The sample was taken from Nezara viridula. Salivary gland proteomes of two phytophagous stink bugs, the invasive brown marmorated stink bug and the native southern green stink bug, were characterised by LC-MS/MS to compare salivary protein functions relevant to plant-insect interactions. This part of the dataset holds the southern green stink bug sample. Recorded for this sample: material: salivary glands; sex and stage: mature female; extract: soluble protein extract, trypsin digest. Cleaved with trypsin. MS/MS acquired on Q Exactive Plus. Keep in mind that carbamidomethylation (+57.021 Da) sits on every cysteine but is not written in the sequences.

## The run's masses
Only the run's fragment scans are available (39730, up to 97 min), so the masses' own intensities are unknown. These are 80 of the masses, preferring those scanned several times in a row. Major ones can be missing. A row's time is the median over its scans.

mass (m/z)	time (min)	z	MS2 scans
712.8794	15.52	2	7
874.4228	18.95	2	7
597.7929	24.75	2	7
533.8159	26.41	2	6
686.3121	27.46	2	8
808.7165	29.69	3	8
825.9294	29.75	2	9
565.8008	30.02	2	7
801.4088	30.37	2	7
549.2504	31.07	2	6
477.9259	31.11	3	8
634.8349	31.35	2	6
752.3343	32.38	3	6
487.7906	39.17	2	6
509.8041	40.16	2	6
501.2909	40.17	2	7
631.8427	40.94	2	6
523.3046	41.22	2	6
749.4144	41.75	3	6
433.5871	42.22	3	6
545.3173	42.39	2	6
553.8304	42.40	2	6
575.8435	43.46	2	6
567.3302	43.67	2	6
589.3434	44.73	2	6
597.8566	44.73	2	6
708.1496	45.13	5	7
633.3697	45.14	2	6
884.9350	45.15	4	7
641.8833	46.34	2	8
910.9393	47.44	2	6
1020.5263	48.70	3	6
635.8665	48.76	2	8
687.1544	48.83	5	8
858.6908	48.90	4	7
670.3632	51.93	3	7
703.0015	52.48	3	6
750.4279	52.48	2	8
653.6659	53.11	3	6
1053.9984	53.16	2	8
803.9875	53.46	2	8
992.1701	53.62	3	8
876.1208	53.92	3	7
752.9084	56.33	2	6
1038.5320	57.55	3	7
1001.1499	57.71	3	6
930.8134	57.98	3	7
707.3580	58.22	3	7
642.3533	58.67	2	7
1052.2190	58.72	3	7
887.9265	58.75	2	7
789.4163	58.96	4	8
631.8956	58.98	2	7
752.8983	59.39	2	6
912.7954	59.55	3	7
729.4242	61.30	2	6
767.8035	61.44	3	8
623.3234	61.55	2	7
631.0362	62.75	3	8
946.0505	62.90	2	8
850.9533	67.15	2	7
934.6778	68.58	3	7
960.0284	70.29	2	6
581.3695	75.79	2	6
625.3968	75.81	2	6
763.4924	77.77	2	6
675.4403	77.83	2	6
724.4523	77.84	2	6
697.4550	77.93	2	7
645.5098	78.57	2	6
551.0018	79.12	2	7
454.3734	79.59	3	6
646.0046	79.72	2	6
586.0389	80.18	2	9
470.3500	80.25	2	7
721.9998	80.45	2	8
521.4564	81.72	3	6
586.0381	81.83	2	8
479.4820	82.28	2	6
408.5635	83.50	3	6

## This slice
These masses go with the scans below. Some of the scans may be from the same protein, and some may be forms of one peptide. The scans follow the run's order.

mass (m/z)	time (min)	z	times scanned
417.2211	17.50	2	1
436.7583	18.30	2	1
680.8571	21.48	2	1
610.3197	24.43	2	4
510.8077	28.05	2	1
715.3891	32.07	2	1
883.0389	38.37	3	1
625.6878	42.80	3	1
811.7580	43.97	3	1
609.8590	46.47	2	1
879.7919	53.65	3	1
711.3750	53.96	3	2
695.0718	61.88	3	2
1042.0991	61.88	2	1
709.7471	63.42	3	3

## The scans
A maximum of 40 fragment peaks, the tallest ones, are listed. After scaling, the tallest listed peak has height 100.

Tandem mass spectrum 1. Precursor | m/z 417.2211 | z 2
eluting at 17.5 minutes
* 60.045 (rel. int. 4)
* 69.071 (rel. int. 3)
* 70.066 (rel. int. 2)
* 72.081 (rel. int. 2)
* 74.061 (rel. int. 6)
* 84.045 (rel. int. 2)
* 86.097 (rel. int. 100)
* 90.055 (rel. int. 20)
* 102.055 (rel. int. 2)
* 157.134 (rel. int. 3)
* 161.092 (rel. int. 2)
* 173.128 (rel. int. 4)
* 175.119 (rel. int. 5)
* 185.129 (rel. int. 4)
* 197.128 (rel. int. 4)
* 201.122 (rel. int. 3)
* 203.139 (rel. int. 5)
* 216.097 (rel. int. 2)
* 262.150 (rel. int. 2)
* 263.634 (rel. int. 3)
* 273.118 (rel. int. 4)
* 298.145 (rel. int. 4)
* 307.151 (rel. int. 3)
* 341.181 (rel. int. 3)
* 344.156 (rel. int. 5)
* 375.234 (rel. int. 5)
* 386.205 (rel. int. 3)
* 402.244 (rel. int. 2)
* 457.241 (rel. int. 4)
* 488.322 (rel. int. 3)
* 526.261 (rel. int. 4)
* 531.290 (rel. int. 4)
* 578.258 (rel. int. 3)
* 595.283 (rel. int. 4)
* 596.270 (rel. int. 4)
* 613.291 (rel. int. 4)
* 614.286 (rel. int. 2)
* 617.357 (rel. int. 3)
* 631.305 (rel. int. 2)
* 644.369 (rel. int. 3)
Peak assignments:
m/z 90.055: y1+
m/z 203.139: y2+
m/z 185.129: b2+
m/z 386.205: b4+
m/z 457.241: b5+
m/z 631.305: b7+
m/z 526.261: b6-H2O+
m/z 613.291: b7-H2O+
m/z 157.134: a2+
m/z 173.128: internal SI-CO
m/z 201.122: internal SI
m/z 273.118: internal ASN
m/z 344.156: internal ASNA
m/z 60.045: imm(S)
m/z 86.097: imm(L/I)
Top hit: IASNASSIA
Certainty: firm, 99%
Protein: Large ribosomal subunit protein uL14 (NEZAVI_LOCUS12186, A0A9P0HLD0)

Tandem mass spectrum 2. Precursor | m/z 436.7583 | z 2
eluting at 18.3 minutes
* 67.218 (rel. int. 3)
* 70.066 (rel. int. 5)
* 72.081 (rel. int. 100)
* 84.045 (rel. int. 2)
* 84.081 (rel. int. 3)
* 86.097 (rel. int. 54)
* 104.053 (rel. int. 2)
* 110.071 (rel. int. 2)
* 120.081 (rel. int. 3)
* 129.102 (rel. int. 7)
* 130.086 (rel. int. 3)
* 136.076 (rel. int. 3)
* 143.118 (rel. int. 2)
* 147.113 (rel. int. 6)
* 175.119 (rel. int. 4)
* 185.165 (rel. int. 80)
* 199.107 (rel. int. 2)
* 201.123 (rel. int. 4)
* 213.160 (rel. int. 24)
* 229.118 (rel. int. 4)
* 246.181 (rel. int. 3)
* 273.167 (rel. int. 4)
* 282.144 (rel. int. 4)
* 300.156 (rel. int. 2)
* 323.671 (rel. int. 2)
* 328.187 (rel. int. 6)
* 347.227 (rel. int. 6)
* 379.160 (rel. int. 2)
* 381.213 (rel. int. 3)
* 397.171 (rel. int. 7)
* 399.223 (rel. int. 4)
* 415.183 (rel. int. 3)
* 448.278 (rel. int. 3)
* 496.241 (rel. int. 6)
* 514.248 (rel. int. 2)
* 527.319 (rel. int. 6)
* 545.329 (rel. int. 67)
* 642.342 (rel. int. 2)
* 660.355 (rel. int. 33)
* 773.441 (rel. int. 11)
Peak assignments:
m/z 147.113: y1+
m/z 246.181: y2+
m/z 347.227: y3+
m/z 448.278: y4+
m/z 545.329: y5+
m/z 273.167: y5++
m/z 660.355: y6+
m/z 773.441: y7+
m/z 213.160: b2+
m/z 328.187: b3+
m/z 129.102: y1-H2O+
m/z 130.086: y1-NH3+
m/z 527.319: y5-H2O+
m/z 642.342: y6-H2O+
m/z 185.165: a2+
m/z 199.107: internal PT
m/z 201.123: internal TV
m/z 229.118: internal LD
m/z 282.144: internal PTT-H2O
m/z 300.156: internal PTT
m/z 399.223: internal PTTV
m/z 415.183: internal DPTT
m/z 70.066: imm(P)
m/z 72.081: imm(V)
m/z 84.081: imm(K-NH3)
m/z 86.097: imm(L/I)
Top hit: VLDPTTVK
Certainty: firm, 99%
Protein: Proteasome subunit alpha type (NEZAVI_LOCUS1730, A0A9P0GY79)

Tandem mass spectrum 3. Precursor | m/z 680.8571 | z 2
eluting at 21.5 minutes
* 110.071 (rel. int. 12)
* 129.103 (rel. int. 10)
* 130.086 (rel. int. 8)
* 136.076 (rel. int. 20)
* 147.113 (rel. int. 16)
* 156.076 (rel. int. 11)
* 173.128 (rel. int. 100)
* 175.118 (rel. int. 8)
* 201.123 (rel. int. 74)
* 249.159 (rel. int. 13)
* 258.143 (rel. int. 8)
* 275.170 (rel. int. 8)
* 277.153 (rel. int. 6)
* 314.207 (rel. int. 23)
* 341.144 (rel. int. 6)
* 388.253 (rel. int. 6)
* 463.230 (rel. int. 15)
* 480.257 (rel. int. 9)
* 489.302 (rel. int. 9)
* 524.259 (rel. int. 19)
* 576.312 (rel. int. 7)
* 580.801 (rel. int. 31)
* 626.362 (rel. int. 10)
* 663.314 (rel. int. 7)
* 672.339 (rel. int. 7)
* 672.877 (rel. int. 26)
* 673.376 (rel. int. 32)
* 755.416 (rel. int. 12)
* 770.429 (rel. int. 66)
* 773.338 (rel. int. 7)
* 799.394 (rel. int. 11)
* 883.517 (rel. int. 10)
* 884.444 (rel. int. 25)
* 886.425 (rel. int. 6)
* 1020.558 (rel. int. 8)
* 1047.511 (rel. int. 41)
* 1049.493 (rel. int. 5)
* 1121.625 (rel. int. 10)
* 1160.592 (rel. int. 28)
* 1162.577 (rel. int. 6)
Peak assignments:
m/z 147.113: y1+
m/z 275.170: y2+
m/z 388.253: y3+
m/z 489.302: y4+
m/z 626.362: y5+
m/z 884.444: y7+
m/z 1047.511: y8+
m/z 524.259: y8++
m/z 1160.592: y9+
m/z 580.801: y9++
m/z 201.123: b2+
m/z 314.207: b3+
m/z 129.103: y1-H2O+
m/z 130.086: y1-NH3+
m/z 258.143: y2-NH3+
m/z 173.128: a2+
m/z 672.339: p-NH3++
m/z 249.159: internal LY-CO
m/z 277.153: internal LY
m/z 480.257: internal HTIQ
m/z 110.071: imm(H)
m/z 136.076: imm(Y)
Top hit: SILYEEHTIQK
Certainty: firm, 99%
Protein: Proteasome subunit alpha type (NEZAVI_LOCUS1730, A0A9P0GY79)

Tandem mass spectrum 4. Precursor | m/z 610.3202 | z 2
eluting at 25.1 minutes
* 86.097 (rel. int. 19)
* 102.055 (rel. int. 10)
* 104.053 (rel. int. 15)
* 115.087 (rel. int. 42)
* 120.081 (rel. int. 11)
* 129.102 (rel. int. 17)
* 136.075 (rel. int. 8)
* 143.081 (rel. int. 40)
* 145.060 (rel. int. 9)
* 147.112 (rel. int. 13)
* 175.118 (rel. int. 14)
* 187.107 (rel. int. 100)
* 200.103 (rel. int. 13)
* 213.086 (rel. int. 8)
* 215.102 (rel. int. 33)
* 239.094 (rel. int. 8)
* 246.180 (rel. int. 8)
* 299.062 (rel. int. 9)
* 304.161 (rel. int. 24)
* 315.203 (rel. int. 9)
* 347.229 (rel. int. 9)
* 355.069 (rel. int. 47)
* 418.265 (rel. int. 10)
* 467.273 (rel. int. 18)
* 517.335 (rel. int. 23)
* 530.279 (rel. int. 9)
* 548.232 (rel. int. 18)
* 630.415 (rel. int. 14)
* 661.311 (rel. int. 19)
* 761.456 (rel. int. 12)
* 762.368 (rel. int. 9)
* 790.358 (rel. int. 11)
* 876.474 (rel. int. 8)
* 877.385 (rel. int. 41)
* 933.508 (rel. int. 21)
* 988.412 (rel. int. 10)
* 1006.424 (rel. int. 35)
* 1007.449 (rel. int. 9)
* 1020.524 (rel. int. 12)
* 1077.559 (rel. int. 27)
Peak assignments:
m/z 147.112: y1+
m/z 246.180: y2+
m/z 347.229: y3+
m/z 418.265: y4+
m/z 517.335: y5+
m/z 630.415: y6+
m/z 761.456: y7+
m/z 876.474: y8+
m/z 933.508: y9+
m/z 1020.524: y10+
m/z 1077.559: y11+
m/z 143.081: b2+
m/z 200.103: b3+
m/z 129.102: y1-H2O+
m/z 530.279: y11-H2O++
m/z 115.087: a2+
m/z 86.097: imm(L/I)
m/z 104.053: imm(M)
Top hit: AAGSGDMIVATVK
Certainty: firm, 99%
Protein: Large ribosomal subunit protein uL14 (NEZAVI_LOCUS12186, A0A9P0HLD0)

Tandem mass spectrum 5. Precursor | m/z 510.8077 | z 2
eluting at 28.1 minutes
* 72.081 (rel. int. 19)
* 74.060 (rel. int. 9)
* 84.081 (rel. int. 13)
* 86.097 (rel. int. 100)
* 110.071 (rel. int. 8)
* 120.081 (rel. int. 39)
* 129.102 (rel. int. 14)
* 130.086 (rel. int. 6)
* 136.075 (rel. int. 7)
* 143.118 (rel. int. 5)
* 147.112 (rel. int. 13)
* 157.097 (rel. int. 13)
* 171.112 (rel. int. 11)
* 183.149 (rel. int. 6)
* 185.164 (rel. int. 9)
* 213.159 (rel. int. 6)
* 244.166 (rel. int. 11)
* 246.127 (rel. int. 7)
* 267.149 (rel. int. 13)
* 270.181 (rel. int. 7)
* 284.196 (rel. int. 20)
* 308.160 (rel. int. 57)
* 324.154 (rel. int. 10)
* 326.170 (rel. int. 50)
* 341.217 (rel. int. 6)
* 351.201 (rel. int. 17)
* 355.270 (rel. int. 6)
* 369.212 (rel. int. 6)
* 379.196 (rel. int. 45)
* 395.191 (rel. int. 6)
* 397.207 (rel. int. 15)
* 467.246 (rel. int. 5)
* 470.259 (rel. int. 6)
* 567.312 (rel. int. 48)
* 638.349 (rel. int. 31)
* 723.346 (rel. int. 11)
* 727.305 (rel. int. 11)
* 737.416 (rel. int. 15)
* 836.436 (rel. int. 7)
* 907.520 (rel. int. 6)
Peak assignments:
m/z 147.112: y1+
m/z 244.166: y2+
m/z 470.259: y4+
m/z 567.312: y5+
m/z 638.349: y6+
m/z 737.416: y7+
m/z 369.212: y7++
m/z 907.520: y9+
m/z 171.112: b2+
m/z 284.196: b3+
m/z 129.102: y1-H2O+
m/z 130.086: y1-NH3+
m/z 143.118: a2+
m/z 185.164: internal LV-CO
m/z 213.159: internal LV
m/z 270.181: internal GLV
m/z 324.154: internal PPE
m/z 341.217: internal GLVA
m/z 395.191: internal APPE
m/z 72.081: imm(V)
m/z 84.081: imm(K-NH3)
m/z 86.097: imm(L/I)
Top hit: LGLVAPPEPK
Certainty: firm, 99%
Protein: Uncharacterized protein (NEZAVI_LOCUS8345, A0A9P0HB78)

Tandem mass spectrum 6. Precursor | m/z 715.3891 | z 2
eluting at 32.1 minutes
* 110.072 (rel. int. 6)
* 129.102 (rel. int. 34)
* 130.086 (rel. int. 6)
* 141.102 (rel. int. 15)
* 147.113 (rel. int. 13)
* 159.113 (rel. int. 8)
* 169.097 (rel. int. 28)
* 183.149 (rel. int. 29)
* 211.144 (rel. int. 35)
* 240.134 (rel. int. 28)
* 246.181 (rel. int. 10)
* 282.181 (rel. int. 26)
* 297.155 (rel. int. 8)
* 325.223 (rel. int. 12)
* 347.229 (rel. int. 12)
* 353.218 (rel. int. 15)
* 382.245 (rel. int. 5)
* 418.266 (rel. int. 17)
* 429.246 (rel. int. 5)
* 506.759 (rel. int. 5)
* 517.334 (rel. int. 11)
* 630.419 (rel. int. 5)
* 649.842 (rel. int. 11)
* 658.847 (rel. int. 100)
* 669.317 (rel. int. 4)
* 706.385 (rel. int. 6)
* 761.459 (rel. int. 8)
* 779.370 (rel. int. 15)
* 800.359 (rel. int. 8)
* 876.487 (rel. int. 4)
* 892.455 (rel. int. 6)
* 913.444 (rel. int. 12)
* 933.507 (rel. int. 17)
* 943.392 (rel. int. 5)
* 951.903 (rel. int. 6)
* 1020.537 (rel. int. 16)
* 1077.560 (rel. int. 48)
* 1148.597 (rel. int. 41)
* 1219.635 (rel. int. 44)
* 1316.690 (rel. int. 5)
Compared with scan 4, this peptide measures about 210.14 Da heavier. Recurring here: that scan's y4+, y5+, y6+, y7+, y8+, y9+, y10+ and y11+. Moved by the same mass: scan 4's b2+ to 353.218 (b4+ here).
Peak assignments:
m/z 147.113: y1+
m/z 246.181: y2+
m/z 347.229: y3+
m/z 418.266: y4+
m/z 517.334: y5+
m/z 630.419: y6+
m/z 761.459: y7+
m/z 876.487: y8+
m/z 933.507: y9+
m/z 1020.537: y10+
m/z 1077.560: y11+
m/z 1148.597: y12+
m/z 1219.635: y13+
m/z 1316.690: y14+
m/z 658.847: y14++
m/z 211.144: b2+
m/z 282.181: b3+
m/z 353.218: b4+
m/z 669.317: b8+
m/z 800.359: b9+
m/z 913.444: b10+
m/z 129.102: y1-H2O+
m/z 130.086: y1-NH3+
m/z 649.842: y14-H2O++
m/z 183.149: a2+
m/z 325.223: a4+
m/z 706.385: p-H2O++
m/z 141.102: internal PA-CO
m/z 169.097: internal PA
m/z 240.134: internal PAA
m/z 297.155: internal PAAG
Top hit: LPAAGSGDMIVATVK
Certainty: firm, 99%
Protein: Large ribosomal subunit protein uL14 (NEZAVI_LOCUS12186, A0A9P0HLD0)

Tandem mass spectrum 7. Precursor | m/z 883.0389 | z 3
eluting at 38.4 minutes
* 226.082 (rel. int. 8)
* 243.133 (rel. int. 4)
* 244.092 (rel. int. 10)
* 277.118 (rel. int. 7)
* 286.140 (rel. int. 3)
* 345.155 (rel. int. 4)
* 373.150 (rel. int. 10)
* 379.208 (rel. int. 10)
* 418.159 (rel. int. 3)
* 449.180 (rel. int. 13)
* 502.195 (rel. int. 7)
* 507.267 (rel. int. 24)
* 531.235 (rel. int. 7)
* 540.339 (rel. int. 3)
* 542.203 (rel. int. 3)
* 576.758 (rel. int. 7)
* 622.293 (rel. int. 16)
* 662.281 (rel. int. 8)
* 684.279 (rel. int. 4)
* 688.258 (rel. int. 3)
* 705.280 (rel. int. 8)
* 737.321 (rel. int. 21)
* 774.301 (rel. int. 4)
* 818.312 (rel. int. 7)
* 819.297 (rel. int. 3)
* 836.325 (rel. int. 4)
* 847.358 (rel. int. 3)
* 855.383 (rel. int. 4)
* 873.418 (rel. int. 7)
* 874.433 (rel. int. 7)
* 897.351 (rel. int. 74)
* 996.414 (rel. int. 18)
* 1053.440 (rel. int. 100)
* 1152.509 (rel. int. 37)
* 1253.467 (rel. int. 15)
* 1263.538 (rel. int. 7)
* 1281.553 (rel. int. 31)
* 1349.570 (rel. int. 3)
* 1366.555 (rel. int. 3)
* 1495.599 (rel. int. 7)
Peak assignments:
m/z 379.208: y3+
m/z 507.267: y4+
m/z 622.293: y5+
m/z 737.321: y6+
m/z 897.351: y7+
m/z 449.180: y7++
m/z 996.414: y8+
m/z 1053.440: y9+
m/z 1152.509: y10+
m/z 576.758: y10++
m/z 1281.553: y11+
m/z 244.092: b2+
m/z 705.280: b6+
m/z 836.325: b7+
m/z 1253.467: b11+
m/z 1366.555: b12+
m/z 1495.599: b13+
m/z 1263.538: y11-H2O+
m/z 847.358: y15-NH3++
m/z 226.082: b2-H2O+
m/z 373.150: b3-H2O+
m/z 502.195: b4-H2O+
m/z 688.258: b6-NH3+
m/z 818.312: b7-H2O+
m/z 819.297: b7-NH3+
m/z 243.133: internal IE
m/z 277.118: internal FE
m/z 286.140: internal EVG
m/z 418.159: internal TSDN
Top hit: ENFEGQMTSDNIEVGVCDDQGFR
Certainty: firm, 99%
Protein: Proteasome subunit alpha type (NEZAVI_LOCUS1730, A0A9P0GY79)

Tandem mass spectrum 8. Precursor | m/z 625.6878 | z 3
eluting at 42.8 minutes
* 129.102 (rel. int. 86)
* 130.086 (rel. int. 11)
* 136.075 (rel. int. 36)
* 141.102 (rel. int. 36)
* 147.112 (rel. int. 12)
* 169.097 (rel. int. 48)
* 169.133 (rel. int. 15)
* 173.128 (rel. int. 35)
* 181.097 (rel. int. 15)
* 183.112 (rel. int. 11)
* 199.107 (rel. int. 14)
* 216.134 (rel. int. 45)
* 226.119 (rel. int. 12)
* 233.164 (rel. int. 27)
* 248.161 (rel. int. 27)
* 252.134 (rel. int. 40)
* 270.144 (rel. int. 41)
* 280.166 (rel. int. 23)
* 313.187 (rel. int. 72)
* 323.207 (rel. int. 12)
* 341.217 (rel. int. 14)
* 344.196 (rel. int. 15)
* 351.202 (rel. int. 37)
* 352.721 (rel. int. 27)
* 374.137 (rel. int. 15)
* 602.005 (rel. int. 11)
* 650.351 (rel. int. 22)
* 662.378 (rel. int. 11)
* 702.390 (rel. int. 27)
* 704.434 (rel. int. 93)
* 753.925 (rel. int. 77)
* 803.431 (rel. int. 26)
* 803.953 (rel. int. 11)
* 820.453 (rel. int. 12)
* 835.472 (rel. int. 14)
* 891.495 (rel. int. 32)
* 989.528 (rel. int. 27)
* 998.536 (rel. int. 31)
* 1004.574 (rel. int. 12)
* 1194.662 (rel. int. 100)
Peak assignments:
m/z 147.112: y1+
m/z 248.161: y2+
m/z 704.434: y6+
m/z 352.721: y6++
m/z 835.472: y7+
m/z 998.536: y8+
m/z 1194.662: y10+
m/z 753.925: y13++
m/z 602.005: y16+++
m/z 169.097: b2+
m/z 270.144: b3+
m/z 129.102: y1-H2O+
m/z 130.086: y1-NH3+
m/z 252.134: b3-H2O+
m/z 351.202: b4-H2O+
m/z 141.102: a2+
m/z 181.097: internal PT-H2O
m/z 199.107: internal PT
m/z 216.134: internal SK
m/z 313.187: internal PSK
m/z 344.196: internal PVF
m/z 136.075: imm(Y)
Top hit: APTVPSKPVYMPVFLTK
Certainty: firm, 99%
Protein: Uncharacterized protein (NEZAVI_LOCUS8345, A0A9P0HB78)

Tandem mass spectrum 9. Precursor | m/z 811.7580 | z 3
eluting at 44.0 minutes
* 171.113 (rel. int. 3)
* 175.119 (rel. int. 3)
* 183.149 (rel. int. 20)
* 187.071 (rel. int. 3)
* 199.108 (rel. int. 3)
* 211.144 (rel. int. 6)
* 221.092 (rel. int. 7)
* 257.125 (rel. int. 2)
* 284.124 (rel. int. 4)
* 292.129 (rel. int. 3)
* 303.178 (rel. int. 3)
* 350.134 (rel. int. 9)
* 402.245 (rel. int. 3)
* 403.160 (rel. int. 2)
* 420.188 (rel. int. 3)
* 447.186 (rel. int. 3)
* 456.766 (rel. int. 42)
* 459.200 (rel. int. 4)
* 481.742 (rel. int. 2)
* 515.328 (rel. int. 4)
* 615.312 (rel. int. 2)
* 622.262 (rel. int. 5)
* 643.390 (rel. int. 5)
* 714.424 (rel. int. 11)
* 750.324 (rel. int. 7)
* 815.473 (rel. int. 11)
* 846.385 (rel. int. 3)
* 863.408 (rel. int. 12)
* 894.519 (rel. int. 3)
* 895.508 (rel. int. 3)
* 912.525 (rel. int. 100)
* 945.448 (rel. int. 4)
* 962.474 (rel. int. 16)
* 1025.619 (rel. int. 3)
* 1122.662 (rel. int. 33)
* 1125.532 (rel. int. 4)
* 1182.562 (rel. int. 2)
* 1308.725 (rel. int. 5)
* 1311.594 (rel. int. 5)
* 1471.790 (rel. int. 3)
Peak assignments:
m/z 175.119: y1+
m/z 303.178: y2+
m/z 402.245: y3+
m/z 515.328: y4+
m/z 643.390: y5+
m/z 714.424: y6+
m/z 815.473: y7+
m/z 912.525: y8+
m/z 456.766: y8++
m/z 1025.619: y9+
m/z 1122.662: y10+
m/z 1308.725: y12+
m/z 1471.790: y13+
m/z 459.200: b4+
m/z 622.262: b5+
m/z 750.324: b6+
m/z 863.408: b7+
m/z 962.474: b8+
m/z 1125.532: b9+
m/z 1182.562: b10+
m/z 1311.594: b11+
m/z 894.519: y8-H2O+
m/z 846.385: b7-NH3+
m/z 945.448: b8-NH3+
m/z 171.113: internal PT-CO
m/z 183.149: internal PI-CO
m/z 187.071: internal GE
m/z 199.108: internal PT
m/z 211.144: internal PI
m/z 221.092: internal YG
m/z 257.125: internal QQ
m/z 284.124: internal GEP
m/z 292.129: internal QY
m/z 350.134: internal YGE
m/z 420.188: internal QQY
m/z 447.186: internal YGEP
Top hit: MAQQYQLVYGEPIPTAQLVQR
Certainty: firm, 99%
Protein: Proteasome subunit alpha type (NEZAVI_LOCUS1730, A0A9P0GY79)

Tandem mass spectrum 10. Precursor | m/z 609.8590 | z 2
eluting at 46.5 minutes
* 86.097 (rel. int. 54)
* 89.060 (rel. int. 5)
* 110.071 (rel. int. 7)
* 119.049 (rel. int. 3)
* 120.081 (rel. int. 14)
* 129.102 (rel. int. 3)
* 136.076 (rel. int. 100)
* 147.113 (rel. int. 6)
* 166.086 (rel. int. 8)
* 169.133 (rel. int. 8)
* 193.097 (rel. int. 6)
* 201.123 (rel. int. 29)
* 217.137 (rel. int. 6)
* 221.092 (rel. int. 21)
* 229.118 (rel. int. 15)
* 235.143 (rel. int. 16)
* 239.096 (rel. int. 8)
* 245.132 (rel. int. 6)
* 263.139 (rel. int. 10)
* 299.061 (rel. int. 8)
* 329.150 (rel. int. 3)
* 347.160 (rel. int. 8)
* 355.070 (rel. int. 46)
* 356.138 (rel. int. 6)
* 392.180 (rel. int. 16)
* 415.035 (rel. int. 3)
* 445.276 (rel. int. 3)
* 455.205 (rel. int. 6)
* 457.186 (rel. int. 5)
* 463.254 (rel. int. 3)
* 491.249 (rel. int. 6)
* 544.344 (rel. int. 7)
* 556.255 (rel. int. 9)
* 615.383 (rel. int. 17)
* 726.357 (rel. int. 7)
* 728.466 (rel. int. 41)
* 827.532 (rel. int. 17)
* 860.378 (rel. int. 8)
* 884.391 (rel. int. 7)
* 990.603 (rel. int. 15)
Peak assignments:
m/z 147.113: y1+
m/z 445.276: y4+
m/z 544.344: y5+
m/z 615.383: y6+
m/z 728.466: y7+
m/z 827.532: y8+
m/z 990.603: y9+
m/z 229.118: b2+
m/z 392.180: b3+
m/z 491.249: b4+
m/z 129.102: y1-H2O+
m/z 201.123: a2+
m/z 463.254: a4+
m/z 235.143: internal YV-CO
m/z 263.139: internal YV
m/z 86.097: imm(L/I)
m/z 136.076: imm(Y)
Top hit: N[Deamidated]LYVIAVQGIK
Certainty: firm, 98%
Protein: Large ribosomal subunit protein uL14 (NEZAVI_LOCUS12186, A0A9P0HLD0)

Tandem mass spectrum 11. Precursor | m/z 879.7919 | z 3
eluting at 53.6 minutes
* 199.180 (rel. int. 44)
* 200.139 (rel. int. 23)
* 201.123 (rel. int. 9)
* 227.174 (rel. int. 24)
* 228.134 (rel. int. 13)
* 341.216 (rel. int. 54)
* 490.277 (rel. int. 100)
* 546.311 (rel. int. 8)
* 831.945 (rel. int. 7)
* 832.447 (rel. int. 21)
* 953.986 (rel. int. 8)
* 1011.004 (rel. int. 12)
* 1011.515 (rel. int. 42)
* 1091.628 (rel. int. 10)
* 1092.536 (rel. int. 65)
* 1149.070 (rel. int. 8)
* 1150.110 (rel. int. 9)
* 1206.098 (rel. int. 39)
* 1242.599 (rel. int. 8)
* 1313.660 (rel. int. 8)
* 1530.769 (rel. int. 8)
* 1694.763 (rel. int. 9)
Peak assignments:
m/z 490.277: y4+
m/z 831.945: y15++
m/z 1011.004: y18++
m/z 1092.536: y19++
m/z 1149.070: y20++
m/z 1206.098: y21++
m/z 227.174: b2+
m/z 341.216: b3+
m/z 199.180: a2+
m/z 200.139: internal IN-CO
m/z 228.134: internal IN
Top hit: LINIYDQDSSRPIAGLYIDPFAR
Certainty: good, 90%
Protein: Peptidase M3A/M3B catalytic domain-containing protein (NEZAVI_LOCUS9663, A0A9P0MPX3)

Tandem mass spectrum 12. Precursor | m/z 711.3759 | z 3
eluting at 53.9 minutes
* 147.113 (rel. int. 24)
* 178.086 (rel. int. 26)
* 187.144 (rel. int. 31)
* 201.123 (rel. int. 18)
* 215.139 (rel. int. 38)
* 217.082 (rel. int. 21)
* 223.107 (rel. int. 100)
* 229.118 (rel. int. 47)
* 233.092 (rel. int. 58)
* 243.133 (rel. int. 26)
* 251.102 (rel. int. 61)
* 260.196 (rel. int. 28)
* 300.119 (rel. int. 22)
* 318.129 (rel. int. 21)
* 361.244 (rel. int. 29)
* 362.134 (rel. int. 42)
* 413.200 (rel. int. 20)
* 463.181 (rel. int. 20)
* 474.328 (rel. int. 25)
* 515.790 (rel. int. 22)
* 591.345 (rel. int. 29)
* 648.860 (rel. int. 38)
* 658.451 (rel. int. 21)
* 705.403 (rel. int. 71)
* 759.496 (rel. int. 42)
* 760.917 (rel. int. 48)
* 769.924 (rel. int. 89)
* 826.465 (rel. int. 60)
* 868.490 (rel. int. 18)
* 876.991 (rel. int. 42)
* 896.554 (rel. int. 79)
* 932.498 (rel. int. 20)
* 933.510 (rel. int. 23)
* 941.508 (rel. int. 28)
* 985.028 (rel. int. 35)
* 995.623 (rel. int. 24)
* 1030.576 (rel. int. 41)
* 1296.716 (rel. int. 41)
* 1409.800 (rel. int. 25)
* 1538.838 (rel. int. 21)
Peak assignments:
m/z 147.113: y1+
m/z 260.196: y2+
m/z 361.244: y3+
m/z 474.328: y4+
m/z 658.451: y6+
m/z 759.496: y7+
m/z 896.554: y8+
m/z 995.623: y9+
m/z 591.345: y11++
m/z 1296.716: y12+
m/z 648.860: y12++
m/z 1409.800: y13+
m/z 705.403: y13++
m/z 1538.838: y14+
m/z 769.924: y14++
m/z 826.465: y15++
m/z 876.991: y16++
m/z 941.508: y17++
m/z 985.028: y18++
m/z 251.102: b2+
m/z 760.917: y14-H2O++
m/z 932.498: y17-H2O++
m/z 233.092: b2-H2O+
m/z 362.134: b3-H2O+
m/z 463.181: b4-H2O+
m/z 223.107: a2+
m/z 187.144: internal TL-CO
m/z 201.123: internal LD-CO
m/z 215.139: internal TL
m/z 217.082: internal SE
m/z 229.118: internal LD
m/z 243.133: internal LE
m/z 300.119: internal SET-H2O
m/z 318.129: internal SET
Top hit: YSETLELDDAVHTAILTLK
Certainty: firm, 99%
Protein: Proteasome subunit alpha type (NEZAVI_LOCUS1730, A0A9P0GY79)

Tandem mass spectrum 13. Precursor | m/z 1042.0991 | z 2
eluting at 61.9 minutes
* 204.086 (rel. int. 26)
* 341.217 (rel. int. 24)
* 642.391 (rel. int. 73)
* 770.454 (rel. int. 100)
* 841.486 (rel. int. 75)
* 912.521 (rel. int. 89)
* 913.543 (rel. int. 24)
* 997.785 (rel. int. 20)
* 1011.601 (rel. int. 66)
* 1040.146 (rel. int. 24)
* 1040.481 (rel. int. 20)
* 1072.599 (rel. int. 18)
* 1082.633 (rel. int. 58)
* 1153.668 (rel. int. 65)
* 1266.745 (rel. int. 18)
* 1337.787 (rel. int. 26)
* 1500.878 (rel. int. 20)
Peak assignments:
m/z 642.391: y6+
m/z 770.454: y8+
m/z 841.486: y9+
m/z 912.521: y10+
m/z 1011.601: y11+
m/z 1082.633: y12+
m/z 1153.668: y13+
m/z 1266.745: y14+
m/z 1337.787: y15+
m/z 341.217: b3+
m/z 1072.599: b10+
Top hit: LVQIEYALAAVAAGAPSIGIR
Certainty: firm, 99%
Protein: Proteasome subunit alpha type (NEZAVI_LOCUS1730, A0A9P0GY79)

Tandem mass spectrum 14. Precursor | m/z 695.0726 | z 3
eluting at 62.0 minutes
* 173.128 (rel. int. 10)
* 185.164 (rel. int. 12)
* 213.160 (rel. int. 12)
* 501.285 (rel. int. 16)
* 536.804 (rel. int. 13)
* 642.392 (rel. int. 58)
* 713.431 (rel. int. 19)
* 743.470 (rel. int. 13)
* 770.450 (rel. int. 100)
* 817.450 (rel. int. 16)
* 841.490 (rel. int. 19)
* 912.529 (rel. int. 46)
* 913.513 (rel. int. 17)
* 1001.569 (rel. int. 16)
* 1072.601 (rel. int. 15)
Same neutral mass as scan 13, at another charge and at about the same time. The peaks in common include scan 13's b10+, y6+, y8+, y9+ and y10+.
Peak assignments:
m/z 642.392: y6+
m/z 713.431: y7+
m/z 770.450: y8+
m/z 841.490: y9+
m/z 912.529: y10+
m/z 213.160: b2+
m/z 817.450: b7+
m/z 1001.569: b9+
m/z 1072.601: b10+
m/z 913.513: b8-NH3+
m/z 185.164: a2+
Top hit: LVQIEYALAAVAAGAPSIGIR
Certainty: good, 90%
Protein: Proteasome subunit alpha type (NEZAVI_LOCUS1730, A0A9P0GY79)

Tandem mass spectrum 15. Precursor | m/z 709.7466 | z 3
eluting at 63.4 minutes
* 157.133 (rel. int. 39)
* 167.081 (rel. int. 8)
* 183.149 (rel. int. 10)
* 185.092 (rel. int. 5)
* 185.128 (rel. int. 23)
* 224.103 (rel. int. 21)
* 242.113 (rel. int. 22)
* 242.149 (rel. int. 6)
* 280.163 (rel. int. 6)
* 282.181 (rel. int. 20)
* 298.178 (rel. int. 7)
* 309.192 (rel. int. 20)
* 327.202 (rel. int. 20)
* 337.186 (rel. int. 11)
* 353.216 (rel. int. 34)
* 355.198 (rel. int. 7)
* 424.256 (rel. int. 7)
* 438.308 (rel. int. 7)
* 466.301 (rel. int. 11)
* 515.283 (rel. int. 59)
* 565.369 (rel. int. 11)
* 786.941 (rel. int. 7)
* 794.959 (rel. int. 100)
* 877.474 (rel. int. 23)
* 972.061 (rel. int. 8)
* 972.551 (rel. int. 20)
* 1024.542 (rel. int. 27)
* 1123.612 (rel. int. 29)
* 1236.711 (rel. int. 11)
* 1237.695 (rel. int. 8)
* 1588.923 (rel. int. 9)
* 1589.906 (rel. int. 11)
Peak assignments:
m/z 515.283: y5+
m/z 877.474: y8+
m/z 1024.542: y9+
m/z 1123.612: y10+
m/z 1236.711: y11+
m/z 1588.923: y15+
m/z 794.959: y15++
m/z 972.061: y19++
m/z 185.128: b2+
m/z 242.149: b3+
m/z 157.133: a2+
m/z 167.081: internal PS-H2O
m/z 185.092: internal PS
m/z 224.103: internal GPS-H2O
m/z 242.113: internal GPS
m/z 280.163: internal PSI-H2O
m/z 282.181: internal PLA
m/z 298.178: internal PSI
m/z 353.216: internal PLAA
m/z 355.198: internal LGPS
m/z 466.301: internal PLAAI
m/z 565.369: internal PLAAIV
Top hit: ALGPSIPLAAIVFSFKPPSSK
Certainty: good, 90%
Protein: Peptidase M3A/M3B catalytic domain-containing protein (NEZAVI_LOCUS9663, A0A9P0MPX3)

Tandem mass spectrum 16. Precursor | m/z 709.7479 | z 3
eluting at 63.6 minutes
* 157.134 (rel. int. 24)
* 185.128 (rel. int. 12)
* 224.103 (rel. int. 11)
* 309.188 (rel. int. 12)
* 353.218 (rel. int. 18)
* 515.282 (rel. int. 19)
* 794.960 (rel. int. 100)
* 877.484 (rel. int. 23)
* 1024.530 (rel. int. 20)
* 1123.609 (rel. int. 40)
The same precursor as scan 15 and at about the same time. The peaks in common include that scan's b2+, y5+, y8+, y9+, y10+ and y15++.
Peak assignments:
m/z 515.282: y5+
m/z 877.484: y8+
m/z 1024.530: y9+
m/z 1123.609: y10+
m/z 794.960: y15++
m/z 185.128: b2+
m/z 157.134: a2+
m/z 353.218: internal PLAA
Top hit: ALGPSIPLAAIVFSFKPPSSK
Certainty: good, 90%
Protein: Peptidase M3A/M3B catalytic domain-containing protein (NEZAVI_LOCUS9663, A0A9P0MPX3)

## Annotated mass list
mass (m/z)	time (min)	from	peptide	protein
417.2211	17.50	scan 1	IASNASSIA	Large ribosomal subunit protein uL14 (A0A9P0HLD0)
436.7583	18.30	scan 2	VLDPTTVK	Proteasome subunit alpha type (A0A9P0GY79)
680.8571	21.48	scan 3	SILYEEHTIQK	Proteasome subunit alpha type (A0A9P0GY79)
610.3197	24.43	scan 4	AAGSGDMIVATVK	Large ribosomal subunit protein uL14 (A0A9P0HLD0)
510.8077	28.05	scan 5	LGLVAPPEPK	Uncharacterized protein (A0A9P0HB78)
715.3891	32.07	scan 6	LPAAGSGDMIVATVK	Large ribosomal subunit protein uL14 (A0A9P0HLD0)
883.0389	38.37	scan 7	ENFEGQMTSDNIEVGVCDDQGFR	Proteasome subunit alpha type (A0A9P0GY79)
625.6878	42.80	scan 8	APTVPSKPVYMPVFLTK	Uncharacterized protein (A0A9P0HB78)
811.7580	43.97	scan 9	MAQQYQLVYGEPIPTAQLVQR	Proteasome subunit alpha type (A0A9P0GY79)
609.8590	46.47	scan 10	N[Deamidated]LYVIAVQGIK	Large ribosomal subunit protein uL14 (A0A9P0HLD0)
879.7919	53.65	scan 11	LINIYDQDSSRPIAGLYIDPFAR	Peptidase M3A/M3B catalytic domain-containing protein (A0A9P0MPX3)
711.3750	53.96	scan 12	YSETLELDDAVHTAILTLK	Proteasome subunit alpha type (A0A9P0GY79)
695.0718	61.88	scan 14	LVQIEYALAAVAAGAPSIGIR	Proteasome subunit alpha type (A0A9P0GY79)
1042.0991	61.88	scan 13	LVQIEYALAAVAAGAPSIGIR	Proteasome subunit alpha type (A0A9P0GY79)
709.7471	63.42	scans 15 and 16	ALGPSIPLAAIVFSFKPPSSK	Peptidase M3A/M3B catalytic domain-containing protein (A0A9P0MPX3)

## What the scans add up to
- Scans 1, 4, 6 and 10: 4 peptides of Large ribosomal subunit protein uL14 (NEZAVI_LOCUS12186, A0A9P0HLD0). These scans cover residues 36-46, 52-66 and 132-140 of its 140 residues.
- Scans 2, 3, 7, 9, 12, 13 and 14: 6 peptides of Proteasome subunit alpha type (NEZAVI_LOCUS1730, A0A9P0GY79). These scans cover residues 19-39, 54-64, 93-113 and 178-227 of its 234 residues.
- Scans 5 and 8: 2 peptides of Uncharacterized protein (NEZAVI_LOCUS8345, A0A9P0HB78). These scans cover residues 376-392 and 416-425 of its 625 residues.
- Scans 11, 15 and 16: 2 peptides of Peptidase M3A/M3B catalytic domain-containing protein (NEZAVI_LOCUS9663, A0A9P0MPX3). These scans cover residues 459-481 and 500-520 of its 740 residues.